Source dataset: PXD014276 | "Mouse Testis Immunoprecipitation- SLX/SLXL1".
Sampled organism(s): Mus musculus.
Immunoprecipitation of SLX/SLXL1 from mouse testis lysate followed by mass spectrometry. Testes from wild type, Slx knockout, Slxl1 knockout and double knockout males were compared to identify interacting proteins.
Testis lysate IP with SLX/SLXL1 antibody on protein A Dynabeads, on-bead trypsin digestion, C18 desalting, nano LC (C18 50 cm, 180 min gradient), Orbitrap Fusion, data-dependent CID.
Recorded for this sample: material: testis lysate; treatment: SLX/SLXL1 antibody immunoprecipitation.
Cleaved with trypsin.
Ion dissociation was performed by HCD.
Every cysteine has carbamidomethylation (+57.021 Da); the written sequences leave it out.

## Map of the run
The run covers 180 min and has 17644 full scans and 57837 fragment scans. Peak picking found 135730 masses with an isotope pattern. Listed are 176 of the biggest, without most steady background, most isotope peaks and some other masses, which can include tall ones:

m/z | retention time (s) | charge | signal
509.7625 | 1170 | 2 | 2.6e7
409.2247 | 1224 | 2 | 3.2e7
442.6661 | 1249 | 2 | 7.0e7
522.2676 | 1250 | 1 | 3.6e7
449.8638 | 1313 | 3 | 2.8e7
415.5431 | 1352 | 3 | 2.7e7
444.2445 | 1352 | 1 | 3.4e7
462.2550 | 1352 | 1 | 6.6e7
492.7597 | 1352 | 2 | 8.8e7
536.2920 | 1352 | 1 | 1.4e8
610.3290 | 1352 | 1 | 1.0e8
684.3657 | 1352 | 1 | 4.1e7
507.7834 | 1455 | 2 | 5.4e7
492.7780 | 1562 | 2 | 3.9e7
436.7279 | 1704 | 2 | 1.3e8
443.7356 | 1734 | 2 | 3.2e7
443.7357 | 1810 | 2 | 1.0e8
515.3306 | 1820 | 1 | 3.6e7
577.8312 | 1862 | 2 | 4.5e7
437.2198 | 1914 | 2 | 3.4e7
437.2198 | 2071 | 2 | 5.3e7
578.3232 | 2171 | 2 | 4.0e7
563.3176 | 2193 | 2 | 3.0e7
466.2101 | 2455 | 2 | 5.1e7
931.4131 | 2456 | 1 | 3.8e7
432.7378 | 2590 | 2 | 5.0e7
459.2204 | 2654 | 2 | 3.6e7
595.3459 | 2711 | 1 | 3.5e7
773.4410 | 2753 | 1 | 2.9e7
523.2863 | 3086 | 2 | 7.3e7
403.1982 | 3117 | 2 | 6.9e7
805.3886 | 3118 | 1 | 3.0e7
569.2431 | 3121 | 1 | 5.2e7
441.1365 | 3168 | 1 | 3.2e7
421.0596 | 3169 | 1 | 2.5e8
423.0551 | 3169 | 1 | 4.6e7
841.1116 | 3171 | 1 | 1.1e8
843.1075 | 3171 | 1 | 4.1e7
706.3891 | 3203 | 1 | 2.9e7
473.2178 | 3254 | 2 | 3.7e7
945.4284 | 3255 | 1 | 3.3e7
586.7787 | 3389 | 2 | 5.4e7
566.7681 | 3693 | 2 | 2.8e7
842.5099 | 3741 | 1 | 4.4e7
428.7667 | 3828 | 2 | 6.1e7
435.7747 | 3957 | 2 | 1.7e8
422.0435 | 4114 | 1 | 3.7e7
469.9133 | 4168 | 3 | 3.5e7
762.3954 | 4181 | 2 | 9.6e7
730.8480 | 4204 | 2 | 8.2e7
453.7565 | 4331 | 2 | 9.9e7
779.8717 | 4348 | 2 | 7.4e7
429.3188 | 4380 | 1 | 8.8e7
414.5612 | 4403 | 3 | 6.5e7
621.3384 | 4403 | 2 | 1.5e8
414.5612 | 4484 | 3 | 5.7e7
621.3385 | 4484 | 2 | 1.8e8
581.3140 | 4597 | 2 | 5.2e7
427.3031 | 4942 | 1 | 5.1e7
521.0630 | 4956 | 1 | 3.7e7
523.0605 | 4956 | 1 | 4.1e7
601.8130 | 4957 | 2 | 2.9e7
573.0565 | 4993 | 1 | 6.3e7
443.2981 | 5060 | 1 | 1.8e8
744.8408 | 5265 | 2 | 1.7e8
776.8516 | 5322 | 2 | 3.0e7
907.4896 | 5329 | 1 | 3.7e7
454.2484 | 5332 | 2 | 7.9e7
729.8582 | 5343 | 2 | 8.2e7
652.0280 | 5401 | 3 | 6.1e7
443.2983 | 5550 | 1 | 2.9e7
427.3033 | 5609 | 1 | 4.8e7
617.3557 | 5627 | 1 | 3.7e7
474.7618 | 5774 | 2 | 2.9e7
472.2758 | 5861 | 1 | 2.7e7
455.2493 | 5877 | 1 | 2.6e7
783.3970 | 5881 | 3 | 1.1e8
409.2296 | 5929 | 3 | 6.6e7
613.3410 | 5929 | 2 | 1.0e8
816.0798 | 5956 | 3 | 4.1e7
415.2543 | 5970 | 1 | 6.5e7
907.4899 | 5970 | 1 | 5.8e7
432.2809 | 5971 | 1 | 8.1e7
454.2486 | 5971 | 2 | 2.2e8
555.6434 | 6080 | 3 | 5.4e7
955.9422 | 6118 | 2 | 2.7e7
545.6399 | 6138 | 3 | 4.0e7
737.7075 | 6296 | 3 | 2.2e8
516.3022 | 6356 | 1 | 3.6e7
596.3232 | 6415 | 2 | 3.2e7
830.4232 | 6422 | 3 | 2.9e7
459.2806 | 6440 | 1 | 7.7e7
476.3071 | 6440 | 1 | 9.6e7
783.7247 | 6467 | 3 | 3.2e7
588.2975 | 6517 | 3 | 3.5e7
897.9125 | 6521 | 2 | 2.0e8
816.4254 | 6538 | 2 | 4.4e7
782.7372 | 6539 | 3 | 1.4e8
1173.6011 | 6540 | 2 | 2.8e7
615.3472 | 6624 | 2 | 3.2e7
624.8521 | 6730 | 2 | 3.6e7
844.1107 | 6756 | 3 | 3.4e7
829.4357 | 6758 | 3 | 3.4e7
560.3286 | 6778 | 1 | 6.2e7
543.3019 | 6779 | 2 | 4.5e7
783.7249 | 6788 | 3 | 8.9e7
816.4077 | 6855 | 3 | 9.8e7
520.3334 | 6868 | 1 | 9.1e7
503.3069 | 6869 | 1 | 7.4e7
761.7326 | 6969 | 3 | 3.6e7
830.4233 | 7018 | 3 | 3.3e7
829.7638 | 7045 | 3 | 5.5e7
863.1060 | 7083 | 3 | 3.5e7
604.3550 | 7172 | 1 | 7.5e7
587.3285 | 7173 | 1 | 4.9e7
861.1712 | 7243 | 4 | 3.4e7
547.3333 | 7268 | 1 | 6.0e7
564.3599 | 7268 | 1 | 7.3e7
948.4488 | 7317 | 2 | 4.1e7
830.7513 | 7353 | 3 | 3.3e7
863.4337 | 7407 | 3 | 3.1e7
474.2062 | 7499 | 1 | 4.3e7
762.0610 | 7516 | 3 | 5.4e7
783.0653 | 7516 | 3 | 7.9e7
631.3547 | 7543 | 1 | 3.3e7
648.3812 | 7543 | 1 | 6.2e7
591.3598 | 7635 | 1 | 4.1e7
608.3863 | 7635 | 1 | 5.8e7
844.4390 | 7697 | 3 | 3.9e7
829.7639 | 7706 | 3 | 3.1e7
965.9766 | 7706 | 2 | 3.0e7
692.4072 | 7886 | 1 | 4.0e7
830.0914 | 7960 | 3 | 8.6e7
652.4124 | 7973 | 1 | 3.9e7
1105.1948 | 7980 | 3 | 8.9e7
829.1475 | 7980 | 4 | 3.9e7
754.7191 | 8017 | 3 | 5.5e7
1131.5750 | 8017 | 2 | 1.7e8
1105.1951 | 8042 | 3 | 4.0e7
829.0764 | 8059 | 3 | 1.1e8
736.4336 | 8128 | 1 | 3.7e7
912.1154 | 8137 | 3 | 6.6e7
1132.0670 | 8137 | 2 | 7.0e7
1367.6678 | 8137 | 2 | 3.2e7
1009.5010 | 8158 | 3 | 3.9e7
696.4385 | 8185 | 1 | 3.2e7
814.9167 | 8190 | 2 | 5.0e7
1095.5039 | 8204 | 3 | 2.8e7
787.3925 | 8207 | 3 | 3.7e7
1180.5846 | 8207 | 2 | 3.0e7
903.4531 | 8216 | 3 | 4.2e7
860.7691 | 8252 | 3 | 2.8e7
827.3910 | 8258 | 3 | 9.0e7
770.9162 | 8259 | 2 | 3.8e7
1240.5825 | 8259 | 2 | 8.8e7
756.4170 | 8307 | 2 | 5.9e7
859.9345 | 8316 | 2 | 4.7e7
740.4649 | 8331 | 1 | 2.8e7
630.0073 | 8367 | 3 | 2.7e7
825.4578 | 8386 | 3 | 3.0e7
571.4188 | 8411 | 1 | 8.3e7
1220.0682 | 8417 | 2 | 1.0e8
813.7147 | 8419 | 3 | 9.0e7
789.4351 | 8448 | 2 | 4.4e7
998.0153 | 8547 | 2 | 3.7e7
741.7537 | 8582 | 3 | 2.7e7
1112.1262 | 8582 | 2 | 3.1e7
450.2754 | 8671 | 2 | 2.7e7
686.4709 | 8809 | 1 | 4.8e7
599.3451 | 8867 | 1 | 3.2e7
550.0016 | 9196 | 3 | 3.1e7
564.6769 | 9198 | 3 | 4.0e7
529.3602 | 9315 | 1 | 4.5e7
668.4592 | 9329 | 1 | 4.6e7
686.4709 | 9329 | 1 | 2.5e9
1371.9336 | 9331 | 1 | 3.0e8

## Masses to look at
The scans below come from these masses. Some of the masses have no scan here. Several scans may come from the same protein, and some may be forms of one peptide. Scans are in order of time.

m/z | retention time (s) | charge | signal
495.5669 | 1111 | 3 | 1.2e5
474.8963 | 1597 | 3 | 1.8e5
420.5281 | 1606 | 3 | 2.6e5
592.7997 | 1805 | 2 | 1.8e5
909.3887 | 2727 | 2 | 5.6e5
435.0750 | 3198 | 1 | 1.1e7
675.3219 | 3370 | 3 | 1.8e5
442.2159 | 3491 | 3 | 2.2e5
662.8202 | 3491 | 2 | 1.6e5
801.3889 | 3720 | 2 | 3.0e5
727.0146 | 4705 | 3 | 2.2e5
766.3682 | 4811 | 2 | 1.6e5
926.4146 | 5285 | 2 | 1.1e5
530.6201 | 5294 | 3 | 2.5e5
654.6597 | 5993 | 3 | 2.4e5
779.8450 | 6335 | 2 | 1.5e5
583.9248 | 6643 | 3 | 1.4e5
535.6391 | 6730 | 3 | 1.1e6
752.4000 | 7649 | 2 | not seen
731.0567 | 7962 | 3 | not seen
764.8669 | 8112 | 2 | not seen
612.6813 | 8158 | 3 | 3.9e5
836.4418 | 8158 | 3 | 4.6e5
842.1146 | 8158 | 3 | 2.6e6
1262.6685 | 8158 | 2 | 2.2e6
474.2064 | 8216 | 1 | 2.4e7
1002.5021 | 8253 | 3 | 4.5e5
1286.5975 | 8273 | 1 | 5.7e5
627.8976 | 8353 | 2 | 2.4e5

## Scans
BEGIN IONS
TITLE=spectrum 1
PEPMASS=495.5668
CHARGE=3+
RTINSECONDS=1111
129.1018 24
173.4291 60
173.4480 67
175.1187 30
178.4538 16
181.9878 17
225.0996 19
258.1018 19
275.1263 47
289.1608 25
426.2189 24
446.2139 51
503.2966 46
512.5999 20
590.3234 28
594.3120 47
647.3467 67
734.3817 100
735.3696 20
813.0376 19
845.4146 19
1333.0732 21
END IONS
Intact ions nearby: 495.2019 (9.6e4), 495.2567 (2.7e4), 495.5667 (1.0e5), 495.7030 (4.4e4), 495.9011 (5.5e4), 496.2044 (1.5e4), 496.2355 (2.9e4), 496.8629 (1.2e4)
Top hit: HHSSSSQSGSSIQR (99%)
Protein: Zinc finger CCCH domain-containing protein 13 (Zc3h13, E9Q784)
Fragment annotation: 175.1187 is y_1+, 225.0996 is b_4++, 275.1263 is b_2+, 503.2966 is y_4+, 590.3234 is y_5+, 647.3467 is y_6+, 734.3817 is y_7+, 845.4146 is y_8-NH3+

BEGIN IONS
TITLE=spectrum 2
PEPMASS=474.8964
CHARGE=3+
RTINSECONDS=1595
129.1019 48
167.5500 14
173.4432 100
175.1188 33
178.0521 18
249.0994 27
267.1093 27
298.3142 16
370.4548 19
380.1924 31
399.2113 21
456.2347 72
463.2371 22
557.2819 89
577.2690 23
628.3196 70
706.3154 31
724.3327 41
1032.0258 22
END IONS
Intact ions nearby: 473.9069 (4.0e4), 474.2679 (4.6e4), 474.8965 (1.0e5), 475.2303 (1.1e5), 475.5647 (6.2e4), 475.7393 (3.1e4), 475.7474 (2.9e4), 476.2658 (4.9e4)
Top hit: EHLTNEAATGSHR (99%)
Protein: Uveal autoantigen with coiled-coil domains and ankyrin repeats (Uaca, Q8CGB3)
Fragment annotation: 175.1188 is y_1+, 249.0994 is b_2-H2O+, 267.1093 is b_2+, 380.1924 is b_3+, 399.2113 is y_3+, 456.2347 is y_4+, 463.2371 is b_4-H2O+, 557.2819 is y_5+, 577.2690 is b_5-H2O+, 628.3196 is y_6+, 706.3154 is b_6-H2O+, 724.3327 is b_6+

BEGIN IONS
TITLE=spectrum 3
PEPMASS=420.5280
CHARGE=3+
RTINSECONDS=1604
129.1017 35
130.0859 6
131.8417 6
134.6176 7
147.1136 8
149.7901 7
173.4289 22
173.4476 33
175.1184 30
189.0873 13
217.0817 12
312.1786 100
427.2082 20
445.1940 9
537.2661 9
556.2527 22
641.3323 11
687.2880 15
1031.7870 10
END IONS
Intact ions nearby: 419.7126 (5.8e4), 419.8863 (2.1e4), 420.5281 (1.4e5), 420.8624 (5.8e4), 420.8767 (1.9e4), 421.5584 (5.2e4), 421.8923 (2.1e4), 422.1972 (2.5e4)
Top hit: KVSEEMEDHR (99%)
Protein: Intraflagellar transport protein 43 homolog (Ift43, Q9DA69)
Fragment annotation: 175.1184 is y_1+, 189.0873 is internal SE-CO, 217.0817 is internal SE, 312.1786 is y_2+, 427.2082 is y_3+, 445.1940 is internal VSEE, 556.2527 is y_4+, 687.2880 is y_5+

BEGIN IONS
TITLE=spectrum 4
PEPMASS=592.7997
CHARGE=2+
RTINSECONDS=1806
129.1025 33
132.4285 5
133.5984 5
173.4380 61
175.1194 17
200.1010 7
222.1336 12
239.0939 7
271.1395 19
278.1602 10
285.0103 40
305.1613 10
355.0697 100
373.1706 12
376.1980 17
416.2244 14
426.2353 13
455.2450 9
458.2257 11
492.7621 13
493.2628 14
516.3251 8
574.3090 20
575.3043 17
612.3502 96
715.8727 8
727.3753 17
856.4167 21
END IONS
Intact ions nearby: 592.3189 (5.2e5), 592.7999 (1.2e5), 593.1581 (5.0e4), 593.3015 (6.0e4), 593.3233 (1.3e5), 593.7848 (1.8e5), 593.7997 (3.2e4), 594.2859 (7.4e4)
Top hit: AEKEDPVGPSR (99%)
Protein: Intraflagellar transport protein 43 homolog (Ift43, Q9DA69)
Fragment annotation: 175.1194 is y_1+, 373.1706 is internal KED, 416.2244 is y_4+, 458.2257 is b_4+, 492.7621 is y_9++, 493.2628 is y_9++ 13C, 612.3502 is y_6+, 727.3753 is y_7+, 856.4167 is y_8+

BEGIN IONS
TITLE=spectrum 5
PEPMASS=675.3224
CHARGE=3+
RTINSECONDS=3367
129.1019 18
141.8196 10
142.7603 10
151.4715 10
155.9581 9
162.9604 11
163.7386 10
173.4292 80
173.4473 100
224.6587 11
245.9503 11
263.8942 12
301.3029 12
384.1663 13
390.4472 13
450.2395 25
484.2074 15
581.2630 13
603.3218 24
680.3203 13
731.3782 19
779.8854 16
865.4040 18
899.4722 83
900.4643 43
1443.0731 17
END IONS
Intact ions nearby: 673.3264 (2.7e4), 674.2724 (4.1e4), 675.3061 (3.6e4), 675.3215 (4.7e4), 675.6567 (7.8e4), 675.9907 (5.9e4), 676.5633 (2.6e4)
Top hit: [Gln->pyro-Glu]-QKEDPVANMEPAQGENKR (90%)
Protein: Dynein axonemal assembly factor 10 (Dnaaf10, Q8BGF3)
Fragment annotation: 450.2395 is y_8++, 484.2074 is b_4+, 581.2630 is b_5+, 603.3218 is y_5+, 680.3203 is b_6+, 731.3782 is y_6+, 865.4040 is b_8+, 899.4722 is y_8+

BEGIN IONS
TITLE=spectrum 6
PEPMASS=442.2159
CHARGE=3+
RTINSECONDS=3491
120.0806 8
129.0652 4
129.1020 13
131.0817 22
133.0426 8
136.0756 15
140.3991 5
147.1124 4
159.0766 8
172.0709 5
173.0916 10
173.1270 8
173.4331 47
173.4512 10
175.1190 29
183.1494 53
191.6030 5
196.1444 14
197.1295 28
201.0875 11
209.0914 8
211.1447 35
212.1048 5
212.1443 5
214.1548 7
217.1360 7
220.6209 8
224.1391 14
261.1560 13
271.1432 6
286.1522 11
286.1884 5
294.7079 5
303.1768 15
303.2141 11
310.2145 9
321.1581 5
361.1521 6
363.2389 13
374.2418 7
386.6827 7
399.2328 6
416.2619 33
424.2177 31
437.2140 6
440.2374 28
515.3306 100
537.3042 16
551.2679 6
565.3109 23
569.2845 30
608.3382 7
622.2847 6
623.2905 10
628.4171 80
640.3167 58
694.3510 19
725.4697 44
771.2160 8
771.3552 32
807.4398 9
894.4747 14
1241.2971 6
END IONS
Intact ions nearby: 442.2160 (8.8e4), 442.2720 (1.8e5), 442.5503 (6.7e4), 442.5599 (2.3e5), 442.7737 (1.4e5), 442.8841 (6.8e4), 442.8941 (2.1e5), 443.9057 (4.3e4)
Top hit: NGVCSLEFDRK (90%)
Protein: Dynein axonemal assembly factor 10 (Dnaaf10, Q8BGF3)
Fragment annotation: 120.0806 is F immonium, 129.1020 is y_1-H2O+, 133.0426 is C(cam) immonium, 147.1124 is y_1+, 172.0709 is b_2+, 271.1432 is b_3+, 286.1884 is y_2-NH3+, 303.2141 is y_2+, 565.3109 is y_4+, 694.3510 is y_5+, 807.4398 is y_6+, 894.4747 is y_7+

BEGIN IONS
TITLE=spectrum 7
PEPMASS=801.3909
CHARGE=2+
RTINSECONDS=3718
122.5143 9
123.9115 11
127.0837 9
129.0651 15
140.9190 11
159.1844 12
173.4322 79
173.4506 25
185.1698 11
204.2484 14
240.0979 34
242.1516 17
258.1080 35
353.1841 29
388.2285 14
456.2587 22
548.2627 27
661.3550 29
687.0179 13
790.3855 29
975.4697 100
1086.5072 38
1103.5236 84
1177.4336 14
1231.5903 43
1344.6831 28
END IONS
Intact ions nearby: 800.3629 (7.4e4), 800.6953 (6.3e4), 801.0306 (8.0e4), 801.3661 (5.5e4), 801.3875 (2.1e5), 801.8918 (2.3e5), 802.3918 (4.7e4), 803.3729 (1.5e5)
Top hit: EQLQQGQELCNVR (99%)
Protein: Gene model 57858 (Gm57858, E9PVZ3)
Fragment annotation: 240.0979 is b_2-H2O+, 242.1516 is internal QL, 258.1080 is b_2+, 353.1841 is b_3-H2O+, 388.2285 is y_3+, 548.2627 is y_4+, 661.3550 is y_5+, 790.3855 is y_6+, 975.4697 is y_8+, 1086.5072 is y_9-NH3+, 1103.5236 is y_9+, 1231.5903 is y_10+, 1344.6831 is y_11+

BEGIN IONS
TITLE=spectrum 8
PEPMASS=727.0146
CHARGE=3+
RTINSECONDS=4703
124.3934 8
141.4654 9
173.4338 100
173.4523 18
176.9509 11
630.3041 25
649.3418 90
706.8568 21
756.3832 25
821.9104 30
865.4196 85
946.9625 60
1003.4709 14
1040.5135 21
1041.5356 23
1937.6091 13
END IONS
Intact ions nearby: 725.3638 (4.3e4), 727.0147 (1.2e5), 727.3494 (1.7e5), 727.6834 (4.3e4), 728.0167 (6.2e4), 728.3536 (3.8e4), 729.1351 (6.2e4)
Top hit: ASQYSMVDTRPALEPTCPR (90%)
Protein: Gene model 57858 (Gm57858, E9PVZ3)
Fragment annotation: 630.3041 is y_5+, 649.3418 is y_11++, 706.8568 is y_12++, 756.3832 is y_13++, 821.9104 is y_14++, 865.4196 is y_15++, 946.9625 is y_16++, 1040.5135 is y_9+

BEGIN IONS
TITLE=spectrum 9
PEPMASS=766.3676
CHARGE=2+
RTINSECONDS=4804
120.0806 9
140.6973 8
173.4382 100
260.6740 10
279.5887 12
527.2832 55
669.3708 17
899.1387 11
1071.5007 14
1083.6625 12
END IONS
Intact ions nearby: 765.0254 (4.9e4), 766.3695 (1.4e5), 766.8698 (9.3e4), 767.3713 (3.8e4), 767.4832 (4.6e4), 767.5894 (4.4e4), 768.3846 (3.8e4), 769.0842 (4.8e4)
Top hit: ELAFATEQDPPDAK (60%)
Protein: Dedicator of cytokinesis protein 6 (Dock6, Q8VDR9), if the peptide is right
Fragment annotation: 120.0806 is F immonium, 527.2832 is y_5+, 1071.5007 is y_10+

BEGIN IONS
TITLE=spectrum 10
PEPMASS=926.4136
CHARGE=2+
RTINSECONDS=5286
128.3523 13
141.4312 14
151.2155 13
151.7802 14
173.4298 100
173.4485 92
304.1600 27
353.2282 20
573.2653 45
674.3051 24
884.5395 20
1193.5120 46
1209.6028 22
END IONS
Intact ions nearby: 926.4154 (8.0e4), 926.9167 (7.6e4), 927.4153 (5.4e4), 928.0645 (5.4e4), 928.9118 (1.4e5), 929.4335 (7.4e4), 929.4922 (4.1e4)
Top hit: GLTCQVFEQDTPGDER (90%)
Protein: Dedicator of cytokinesis protein 6 (Dock6, Q8VDR9)
Fragment annotation: 304.1600 is y_2+, 573.2653 is y_5+, 674.3051 is y_6+, 1193.5120 is y_10+

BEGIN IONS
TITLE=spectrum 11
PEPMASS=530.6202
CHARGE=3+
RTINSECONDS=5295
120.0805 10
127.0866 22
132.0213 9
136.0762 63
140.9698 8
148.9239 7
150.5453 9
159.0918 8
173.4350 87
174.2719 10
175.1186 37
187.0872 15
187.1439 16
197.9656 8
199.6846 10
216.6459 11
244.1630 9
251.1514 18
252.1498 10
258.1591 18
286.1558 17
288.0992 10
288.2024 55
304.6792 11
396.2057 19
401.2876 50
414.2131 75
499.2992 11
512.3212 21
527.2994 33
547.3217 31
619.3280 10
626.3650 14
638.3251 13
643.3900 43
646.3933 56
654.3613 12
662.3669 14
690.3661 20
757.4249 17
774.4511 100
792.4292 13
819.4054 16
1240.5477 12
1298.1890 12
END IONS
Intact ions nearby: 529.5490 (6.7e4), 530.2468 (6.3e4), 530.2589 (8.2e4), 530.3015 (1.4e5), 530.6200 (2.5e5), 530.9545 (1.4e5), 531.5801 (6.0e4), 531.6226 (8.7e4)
Top hit: YLHLYEQNQLLR (99%)
Protein: Gene model 57858 (Gm57858, E9PVZ3)
Fragment annotation: 136.0762 is Y immonium, 175.1186 is y_1+, 251.1514 is internal LH, 288.2024 is y_2+, 396.2057 is b_3-H2O+, 401.2876 is y_3+, 414.2131 is b_3+, 512.3212 is y_4-NH3+, 527.2994 is b_4+, 626.3650 is y_5-NH3+, 643.3900 is y_5+, 662.3669 is a_5+, 690.3661 is b_5+, 819.4054 is b_6+

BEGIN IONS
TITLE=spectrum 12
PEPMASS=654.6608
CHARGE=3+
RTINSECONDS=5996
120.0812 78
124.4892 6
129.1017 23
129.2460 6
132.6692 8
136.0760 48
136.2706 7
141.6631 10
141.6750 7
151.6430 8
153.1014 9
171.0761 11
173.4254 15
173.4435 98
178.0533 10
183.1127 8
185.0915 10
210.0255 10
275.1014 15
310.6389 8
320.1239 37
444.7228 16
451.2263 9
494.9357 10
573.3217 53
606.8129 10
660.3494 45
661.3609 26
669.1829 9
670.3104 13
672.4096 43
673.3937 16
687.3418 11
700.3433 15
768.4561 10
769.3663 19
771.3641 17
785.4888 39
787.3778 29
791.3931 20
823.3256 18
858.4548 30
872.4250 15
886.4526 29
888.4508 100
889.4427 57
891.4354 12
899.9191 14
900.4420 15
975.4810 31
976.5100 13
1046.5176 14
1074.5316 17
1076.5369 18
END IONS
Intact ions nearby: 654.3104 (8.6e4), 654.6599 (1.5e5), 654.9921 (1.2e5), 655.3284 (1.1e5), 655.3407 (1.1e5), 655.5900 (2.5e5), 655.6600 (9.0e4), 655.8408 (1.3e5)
Top hit: MDRPSISVTSPMSPGMLR (99%)
Protein: Regulating synaptic membrane exocytosis protein 2 (Rims2, Q9EQZ7)
Fragment annotation: 444.7228 is y_8++, 573.3217 is y_5+, 660.3494 is y_6+, 700.3433 is b_6+, 769.3663 is b_7-H2O+, 787.3778 is b_7+, 791.3931 is y_7+, 858.4548 is y_16++, 886.4526 is b_8+, 888.4508 is y_8+, 975.4810 is y_9+, 1074.5316 is b_10+, 1076.5369 is y_10+

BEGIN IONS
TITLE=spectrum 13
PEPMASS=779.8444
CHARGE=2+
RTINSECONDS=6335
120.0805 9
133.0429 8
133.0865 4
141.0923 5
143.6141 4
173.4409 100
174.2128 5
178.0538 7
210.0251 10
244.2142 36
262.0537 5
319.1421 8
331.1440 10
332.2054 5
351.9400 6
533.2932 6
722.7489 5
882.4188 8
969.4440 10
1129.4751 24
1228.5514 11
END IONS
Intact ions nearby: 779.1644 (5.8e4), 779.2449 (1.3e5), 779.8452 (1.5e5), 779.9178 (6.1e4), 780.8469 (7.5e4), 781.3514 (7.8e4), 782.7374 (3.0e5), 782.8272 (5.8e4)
Top hit: GLCVCSSFDQMVR (90%)
Protein: Dynein axonemal assembly factor 10 (Dnaaf10, Q8BGF3)
Fragment annotation: 120.0805 is F immonium, 133.0429 is C(cam) immonium, 331.1440 is b_3+, 533.2932 is y_4+, 882.4188 is y_7+, 969.4440 is y_8+, 1129.4751 is y_9+, 1228.5514 is y_10+

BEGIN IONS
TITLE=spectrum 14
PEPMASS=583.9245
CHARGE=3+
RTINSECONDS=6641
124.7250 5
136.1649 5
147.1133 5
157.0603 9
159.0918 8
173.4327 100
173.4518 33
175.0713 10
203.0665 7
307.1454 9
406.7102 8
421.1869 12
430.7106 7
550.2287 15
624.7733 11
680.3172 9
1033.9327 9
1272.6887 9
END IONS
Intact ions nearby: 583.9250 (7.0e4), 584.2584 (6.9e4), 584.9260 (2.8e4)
Top hit: SDLWHSIETMENCK (90%)
Protein: Gene model 57858 (Gm57858, E9PVZ3)
Fragment annotation: 147.1133 is y_1+, 159.0918 is W immonium, 175.0713 is a_2+, 203.0665 is b_2+, 307.1454 is y_2+, 421.1869 is y_3+, 550.2287 is y_4+, 624.7733 is y_10++

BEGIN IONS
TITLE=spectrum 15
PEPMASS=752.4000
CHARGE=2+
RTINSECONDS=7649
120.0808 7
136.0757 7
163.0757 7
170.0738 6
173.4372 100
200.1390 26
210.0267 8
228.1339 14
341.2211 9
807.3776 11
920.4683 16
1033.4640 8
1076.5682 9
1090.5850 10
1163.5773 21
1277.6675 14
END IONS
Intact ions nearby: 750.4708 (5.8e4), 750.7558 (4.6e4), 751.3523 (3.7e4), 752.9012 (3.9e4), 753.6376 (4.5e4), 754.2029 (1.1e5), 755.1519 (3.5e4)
Top hit: NLLSGVLSDDLTEK (90%)
Protein: Gene model 57858 (Gm57858, E9PVZ3)
Fragment annotation: 200.1390 is a_2+, 228.1339 is b_2+, 341.2211 is b_3+, 807.3776 is y_7+, 920.4683 is y_8+, 1076.5682 is y_10+, 1163.5773 is y_11+

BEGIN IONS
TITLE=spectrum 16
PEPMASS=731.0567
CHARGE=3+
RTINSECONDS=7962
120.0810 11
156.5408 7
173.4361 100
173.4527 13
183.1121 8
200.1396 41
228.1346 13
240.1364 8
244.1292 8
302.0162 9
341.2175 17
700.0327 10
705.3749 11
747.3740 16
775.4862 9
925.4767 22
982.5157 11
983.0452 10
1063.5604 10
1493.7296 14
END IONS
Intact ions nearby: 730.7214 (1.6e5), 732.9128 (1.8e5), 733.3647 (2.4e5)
Top hit: NLLSGVLSDDLTEKLESASAK selected as M+1 (90%)
Protein: Gene model 57858 (Gm57858, E9PVZ3)
Fragment annotation: 200.1396 is a_2+, 228.1346 is b_2+, 244.1292 is internal SGV, 341.2175 is b_3+, 705.3749 is y_7+, 747.3740 is y_14++, 925.4767 is y_18++, 1063.5604 is y_10+, 1493.7296 is y_14+

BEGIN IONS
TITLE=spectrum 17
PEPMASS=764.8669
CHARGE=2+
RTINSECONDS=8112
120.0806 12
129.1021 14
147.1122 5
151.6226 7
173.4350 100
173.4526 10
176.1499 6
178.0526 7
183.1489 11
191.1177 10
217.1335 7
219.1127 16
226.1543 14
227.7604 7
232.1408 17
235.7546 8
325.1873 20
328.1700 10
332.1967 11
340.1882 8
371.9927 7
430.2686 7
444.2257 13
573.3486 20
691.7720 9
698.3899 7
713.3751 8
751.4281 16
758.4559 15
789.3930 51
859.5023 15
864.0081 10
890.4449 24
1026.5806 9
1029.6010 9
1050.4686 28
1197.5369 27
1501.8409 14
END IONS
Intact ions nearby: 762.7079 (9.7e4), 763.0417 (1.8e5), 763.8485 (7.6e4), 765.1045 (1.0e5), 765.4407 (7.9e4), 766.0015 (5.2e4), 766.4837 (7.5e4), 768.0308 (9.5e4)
Top hit: AFLFCTPFTPDGR (99%)
Protein: Dedicator of cytokinesis protein 6 (Dock6, Q8VDR9)
Fragment annotation: 120.0806 is F immonium, 191.1177 is a_2+, 219.1127 is b_2+, 232.1408 is y_2+, 332.1967 is b_3+, 444.2257 is y_4+, 789.3930 is y_7+, 890.4449 is y_8+, 1050.4686 is y_9+, 1197.5369 is y_10+

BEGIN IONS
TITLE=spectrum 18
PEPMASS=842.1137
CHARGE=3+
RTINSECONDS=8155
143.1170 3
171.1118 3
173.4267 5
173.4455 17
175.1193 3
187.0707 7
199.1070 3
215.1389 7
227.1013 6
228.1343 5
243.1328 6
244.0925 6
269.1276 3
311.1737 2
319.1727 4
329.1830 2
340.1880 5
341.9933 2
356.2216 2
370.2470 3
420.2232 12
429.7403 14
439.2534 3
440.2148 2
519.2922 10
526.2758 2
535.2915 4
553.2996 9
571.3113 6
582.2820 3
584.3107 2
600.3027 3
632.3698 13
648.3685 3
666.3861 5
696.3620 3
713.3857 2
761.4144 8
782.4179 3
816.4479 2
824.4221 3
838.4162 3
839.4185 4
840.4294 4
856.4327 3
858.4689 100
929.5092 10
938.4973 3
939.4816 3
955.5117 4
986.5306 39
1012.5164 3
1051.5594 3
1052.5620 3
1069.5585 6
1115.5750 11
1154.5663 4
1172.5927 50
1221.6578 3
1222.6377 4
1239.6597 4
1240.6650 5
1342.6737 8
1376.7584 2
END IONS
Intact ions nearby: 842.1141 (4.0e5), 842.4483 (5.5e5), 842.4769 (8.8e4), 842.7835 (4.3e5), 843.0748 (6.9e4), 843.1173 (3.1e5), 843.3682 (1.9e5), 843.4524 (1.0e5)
Top hit: EIINTIDGVGGLGIGEGAPEIVTGSR (99%)
Protein: Dynein axonemal assembly factor 10 (Dnaaf10, Q8BGF3)
Fragment annotation: 143.1170 is internal GL-CO, 171.1118 is internal GL, 175.1193 is y_1+, 187.0707 is internal GE, 199.1070 is internal PE-CO, 215.1389 is a_2+, 227.1013 is internal PE, 228.1343 is internal IN, 243.1328 is b_2+, 244.0925 is internal GEG, 311.1737 is internal INT-H2O, 319.1727 is y_3+, 329.1830 is internal INT, 340.1880 is internal PEI, 356.2216 is b_3+, 420.2232 is y_4+, 429.7403 is y_8++, 439.2534 is internal PEIV, 519.2922 is y_5+, 553.2996 is b_5-H2O+, 571.3113 is b_5+, 632.3698 is y_6+, 666.3861 is b_6-H2O+, 761.4144 is y_7+, 838.4162 is b_8-H2O+, 839.4185 is b_8-NH3+, 856.4327 is b_8+, 858.4689 is y_8+, 929.5092 is y_9+, 938.4973 is b_9-NH3+, 955.5117 is b_9+, 986.5306 is y_10+, 1012.5164 is b_10+, 1051.5594 is b_11-H2O+, 1052.5620 is b_11-H2O+ 13C, 1069.5585 is b_11+, 1115.5750 is y_11+, 1154.5663 is y_12-H2O+, 1172.5927 is y_12+, 1221.6578 is b_13-H2O+, 1222.6377 is b_13-NH3+, 1239.6597 is b_13+, 1240.6650 is b_13+ 13C, 1342.6737 is y_14+

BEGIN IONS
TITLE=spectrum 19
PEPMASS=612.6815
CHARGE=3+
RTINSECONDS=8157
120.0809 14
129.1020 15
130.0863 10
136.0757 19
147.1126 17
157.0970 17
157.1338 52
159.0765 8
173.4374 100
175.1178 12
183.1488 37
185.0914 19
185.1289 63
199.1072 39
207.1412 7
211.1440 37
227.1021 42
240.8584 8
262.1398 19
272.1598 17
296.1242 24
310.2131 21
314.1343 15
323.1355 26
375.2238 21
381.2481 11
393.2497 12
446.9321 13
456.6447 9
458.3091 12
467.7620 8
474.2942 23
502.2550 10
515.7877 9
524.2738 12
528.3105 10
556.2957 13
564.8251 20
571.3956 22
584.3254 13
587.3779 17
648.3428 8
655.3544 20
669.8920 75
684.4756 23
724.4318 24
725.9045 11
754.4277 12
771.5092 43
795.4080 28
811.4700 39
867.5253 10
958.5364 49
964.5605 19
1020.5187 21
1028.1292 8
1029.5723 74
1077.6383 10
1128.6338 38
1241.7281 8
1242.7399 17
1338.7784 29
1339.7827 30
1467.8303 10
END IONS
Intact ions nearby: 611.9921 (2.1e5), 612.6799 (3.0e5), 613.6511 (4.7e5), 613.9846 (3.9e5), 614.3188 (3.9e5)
Top hit: LASPEPLVAFSHLVLDK (99%)
Protein: Dedicator of cytokinesis protein 6 (Dock6, Q8VDR9)
Fragment annotation: 120.0809 is F immonium, 129.1020 is y_1-H2O+, 130.0863 is y_1-NH3+, 147.1126 is y_1+, 157.0970 is internal SP-CO, 157.1338 is a_2+, 159.0765 is internal AS, 183.1488 is internal PL-CO, 185.0914 is internal SP, 185.1289 is b_2+, 211.1440 is internal PL, 262.1398 is y_2+, 272.1598 is b_3+, 296.1242 is internal SPE-H2O, 310.2131 is internal PLV, 314.1343 is internal SPE, 375.2238 is y_3+, 381.2481 is internal PLVA, 474.2942 is y_4+, 564.8251 is y_10++, 587.3779 is y_5+, 669.8920 is y_12++, 724.4318 is y_6+, 725.9045 is y_13-NH3++, 811.4700 is y_7+, 958.5364 is y_8+, 1029.5723 is y_9+, 1128.6338 is y_10+, 1241.7281 is y_11+, 1338.7784 is y_12+, 1339.7827 is y_12+ 13C, 1467.8303 is y_13+
Likely interfering peptide: EPNLSLLLGIR (2+), giving 175.1178 is y_1+, 227.1021 is b_2+, 458.3091 is y_4+, 571.3956 is y_5+, 684.4756 is y_6+, 771.5092 is y_7+

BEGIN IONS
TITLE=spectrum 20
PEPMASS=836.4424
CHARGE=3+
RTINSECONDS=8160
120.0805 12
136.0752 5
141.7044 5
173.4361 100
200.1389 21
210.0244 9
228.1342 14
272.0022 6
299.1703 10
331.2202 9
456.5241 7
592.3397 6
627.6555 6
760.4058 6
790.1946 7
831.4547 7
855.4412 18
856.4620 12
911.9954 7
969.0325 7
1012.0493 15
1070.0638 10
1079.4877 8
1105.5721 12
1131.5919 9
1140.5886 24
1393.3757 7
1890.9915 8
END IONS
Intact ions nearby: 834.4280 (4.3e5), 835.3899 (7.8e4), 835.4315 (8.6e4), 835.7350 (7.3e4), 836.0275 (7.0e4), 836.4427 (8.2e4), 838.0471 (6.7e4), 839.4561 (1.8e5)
Top hit: NLAADSLLPTLLEQAAPEDVDRR (90%)
Protein: Dedicator of cytokinesis protein 6 (Dock6, Q8VDR9)
Fragment annotation: 200.1389 is a_2+, 228.1342 is b_2+, 299.1703 is b_3+, 331.2202 is y_2+, 855.4412 is y_15++, 911.9954 is y_16++, 1012.0493 is y_18++, 1131.5919 is y_21-H2O++, 1140.5886 is y_21++

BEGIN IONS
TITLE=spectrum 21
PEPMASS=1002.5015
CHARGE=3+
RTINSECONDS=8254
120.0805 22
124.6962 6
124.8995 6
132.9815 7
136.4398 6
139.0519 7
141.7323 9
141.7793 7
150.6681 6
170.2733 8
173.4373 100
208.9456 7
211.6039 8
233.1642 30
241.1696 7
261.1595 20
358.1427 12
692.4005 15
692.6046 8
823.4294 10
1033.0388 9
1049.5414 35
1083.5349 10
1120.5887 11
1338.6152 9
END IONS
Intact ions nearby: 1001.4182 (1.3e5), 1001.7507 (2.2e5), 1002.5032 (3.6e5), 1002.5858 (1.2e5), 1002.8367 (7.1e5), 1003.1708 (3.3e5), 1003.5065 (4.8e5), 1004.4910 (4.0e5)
Top hit: FLATGDFGGNLHIWNLEAPEMPVYSVK (60%)
Protein: Dynein axonemal assembly factor 10 (Dnaaf10, Q8BGF3), if the peptide is right
Fragment annotation: 120.0805 is F immonium, 233.1642 is a_2+, 261.1595 is b_2+, 358.1427 is internal PEM, 692.4005 is y_6+, 823.4294 is y_7+, 1049.5414 is y_9+, 1083.5349 is b_20-NH3++, 1120.5887 is y_10+

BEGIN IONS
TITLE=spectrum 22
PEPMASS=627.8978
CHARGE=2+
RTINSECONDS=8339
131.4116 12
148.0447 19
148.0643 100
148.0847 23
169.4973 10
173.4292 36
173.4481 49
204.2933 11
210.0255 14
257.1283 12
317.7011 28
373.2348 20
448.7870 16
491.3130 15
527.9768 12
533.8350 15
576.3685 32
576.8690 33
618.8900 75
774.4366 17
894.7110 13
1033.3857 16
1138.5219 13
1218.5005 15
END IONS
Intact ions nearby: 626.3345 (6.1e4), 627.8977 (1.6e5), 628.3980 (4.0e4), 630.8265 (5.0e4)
Top hit: unassigned

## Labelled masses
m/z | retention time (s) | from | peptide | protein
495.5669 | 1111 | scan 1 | HHSSSSQSGSSIQR | Zc3h13
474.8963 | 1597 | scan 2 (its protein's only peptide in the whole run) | EHLTNEAATGSHR | Uaca (rests on one peptide)
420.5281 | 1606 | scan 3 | KVSEEMEDHR | Ift43
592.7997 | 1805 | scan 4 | AEKEDPVGPSR | Ift43
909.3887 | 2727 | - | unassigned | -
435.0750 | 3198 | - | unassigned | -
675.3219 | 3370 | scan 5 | [Gln->pyro-Glu]-QKEDPVANMEPAQGENKR | Dnaaf10
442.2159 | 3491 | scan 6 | NGVCSLEFDRK | Dnaaf10
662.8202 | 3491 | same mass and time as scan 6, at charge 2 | NGVCSLEFDRK | Dnaaf10
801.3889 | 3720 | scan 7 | EQLQQGQELCNVR | Gene model 57858 (E9PVZ3)
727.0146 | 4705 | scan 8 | ASQYSMVDTRPALEPTCPR | Gene model 57858 (E9PVZ3)
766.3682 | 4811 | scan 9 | ELAFATEQDPPDAK (uncertain) | Dock6, if the peptide is right
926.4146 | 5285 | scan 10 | GLTCQVFEQDTPGDER | Dock6
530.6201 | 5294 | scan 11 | YLHLYEQNQLLR | Gene model 57858 (E9PVZ3)
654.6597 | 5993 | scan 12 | MDRPSISVTSPMSPGMLR | Rims2
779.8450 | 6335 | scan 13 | GLCVCSSFDQMVR | Dnaaf10
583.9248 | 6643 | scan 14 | SDLWHSIETMENCK | Gene model 57858 (E9PVZ3)
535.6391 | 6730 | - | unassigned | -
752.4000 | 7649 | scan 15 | NLLSGVLSDDLTEK | Gene model 57858 (E9PVZ3)
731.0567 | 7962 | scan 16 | NLLSGVLSDDLTEKLESASAK selected as M+1 | Gene model 57858 (E9PVZ3)
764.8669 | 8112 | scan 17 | AFLFCTPFTPDGR | Dock6
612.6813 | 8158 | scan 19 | LASPEPLVAFSHLVLDK | Dock6
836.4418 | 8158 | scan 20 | NLAADSLLPTLLEQAAPEDVDRR | Dock6
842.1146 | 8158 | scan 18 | EIINTIDGVGGLGIGEGAPEIVTGSR | Dnaaf10
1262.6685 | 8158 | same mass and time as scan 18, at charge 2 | EIINTIDGVGGLGIGEGAPEIVTGSR | Dnaaf10
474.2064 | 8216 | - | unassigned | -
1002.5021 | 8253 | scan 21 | FLATGDFGGNLHIWNLEAPEMPVYSVK (uncertain) | Dnaaf10, if the peptide is right
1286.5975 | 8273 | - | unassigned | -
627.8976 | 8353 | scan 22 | unassigned | -

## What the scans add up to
- Scans 3 and 4: 2 peptides of Intraflagellar transport protein 43 homolog (Ift43, Q9DA69). These scans cover residues 75-84 and 194-204 of its 206 residues.
- Scans 5, 6, 13 and 18: 4 peptides of Dynein axonemal assembly factor 10 (Dnaaf10, Q8BGF3). These scans cover residues 112-137, 148-165, 210-220 and 335-347 of its 357 residues. Scan 21 may belong here too.
- Scans 7, 8, 11, 14, 15 and 16: 6 peptides of Gene model 57858 (Gm57858, E9PVZ3). These scans cover residues 93-105, 258-290, 454-472 and 492-505 of its 520 residues.
- Scans 10, 17, 19 and 20: 4 peptides of Dedicator of cytokinesis protein 6 (Dock6, Q8VDR9). These scans cover residues 148-163, 196-218, 764-780 and 1882-1894 of its 2080 residues. Scan 9 may belong here too.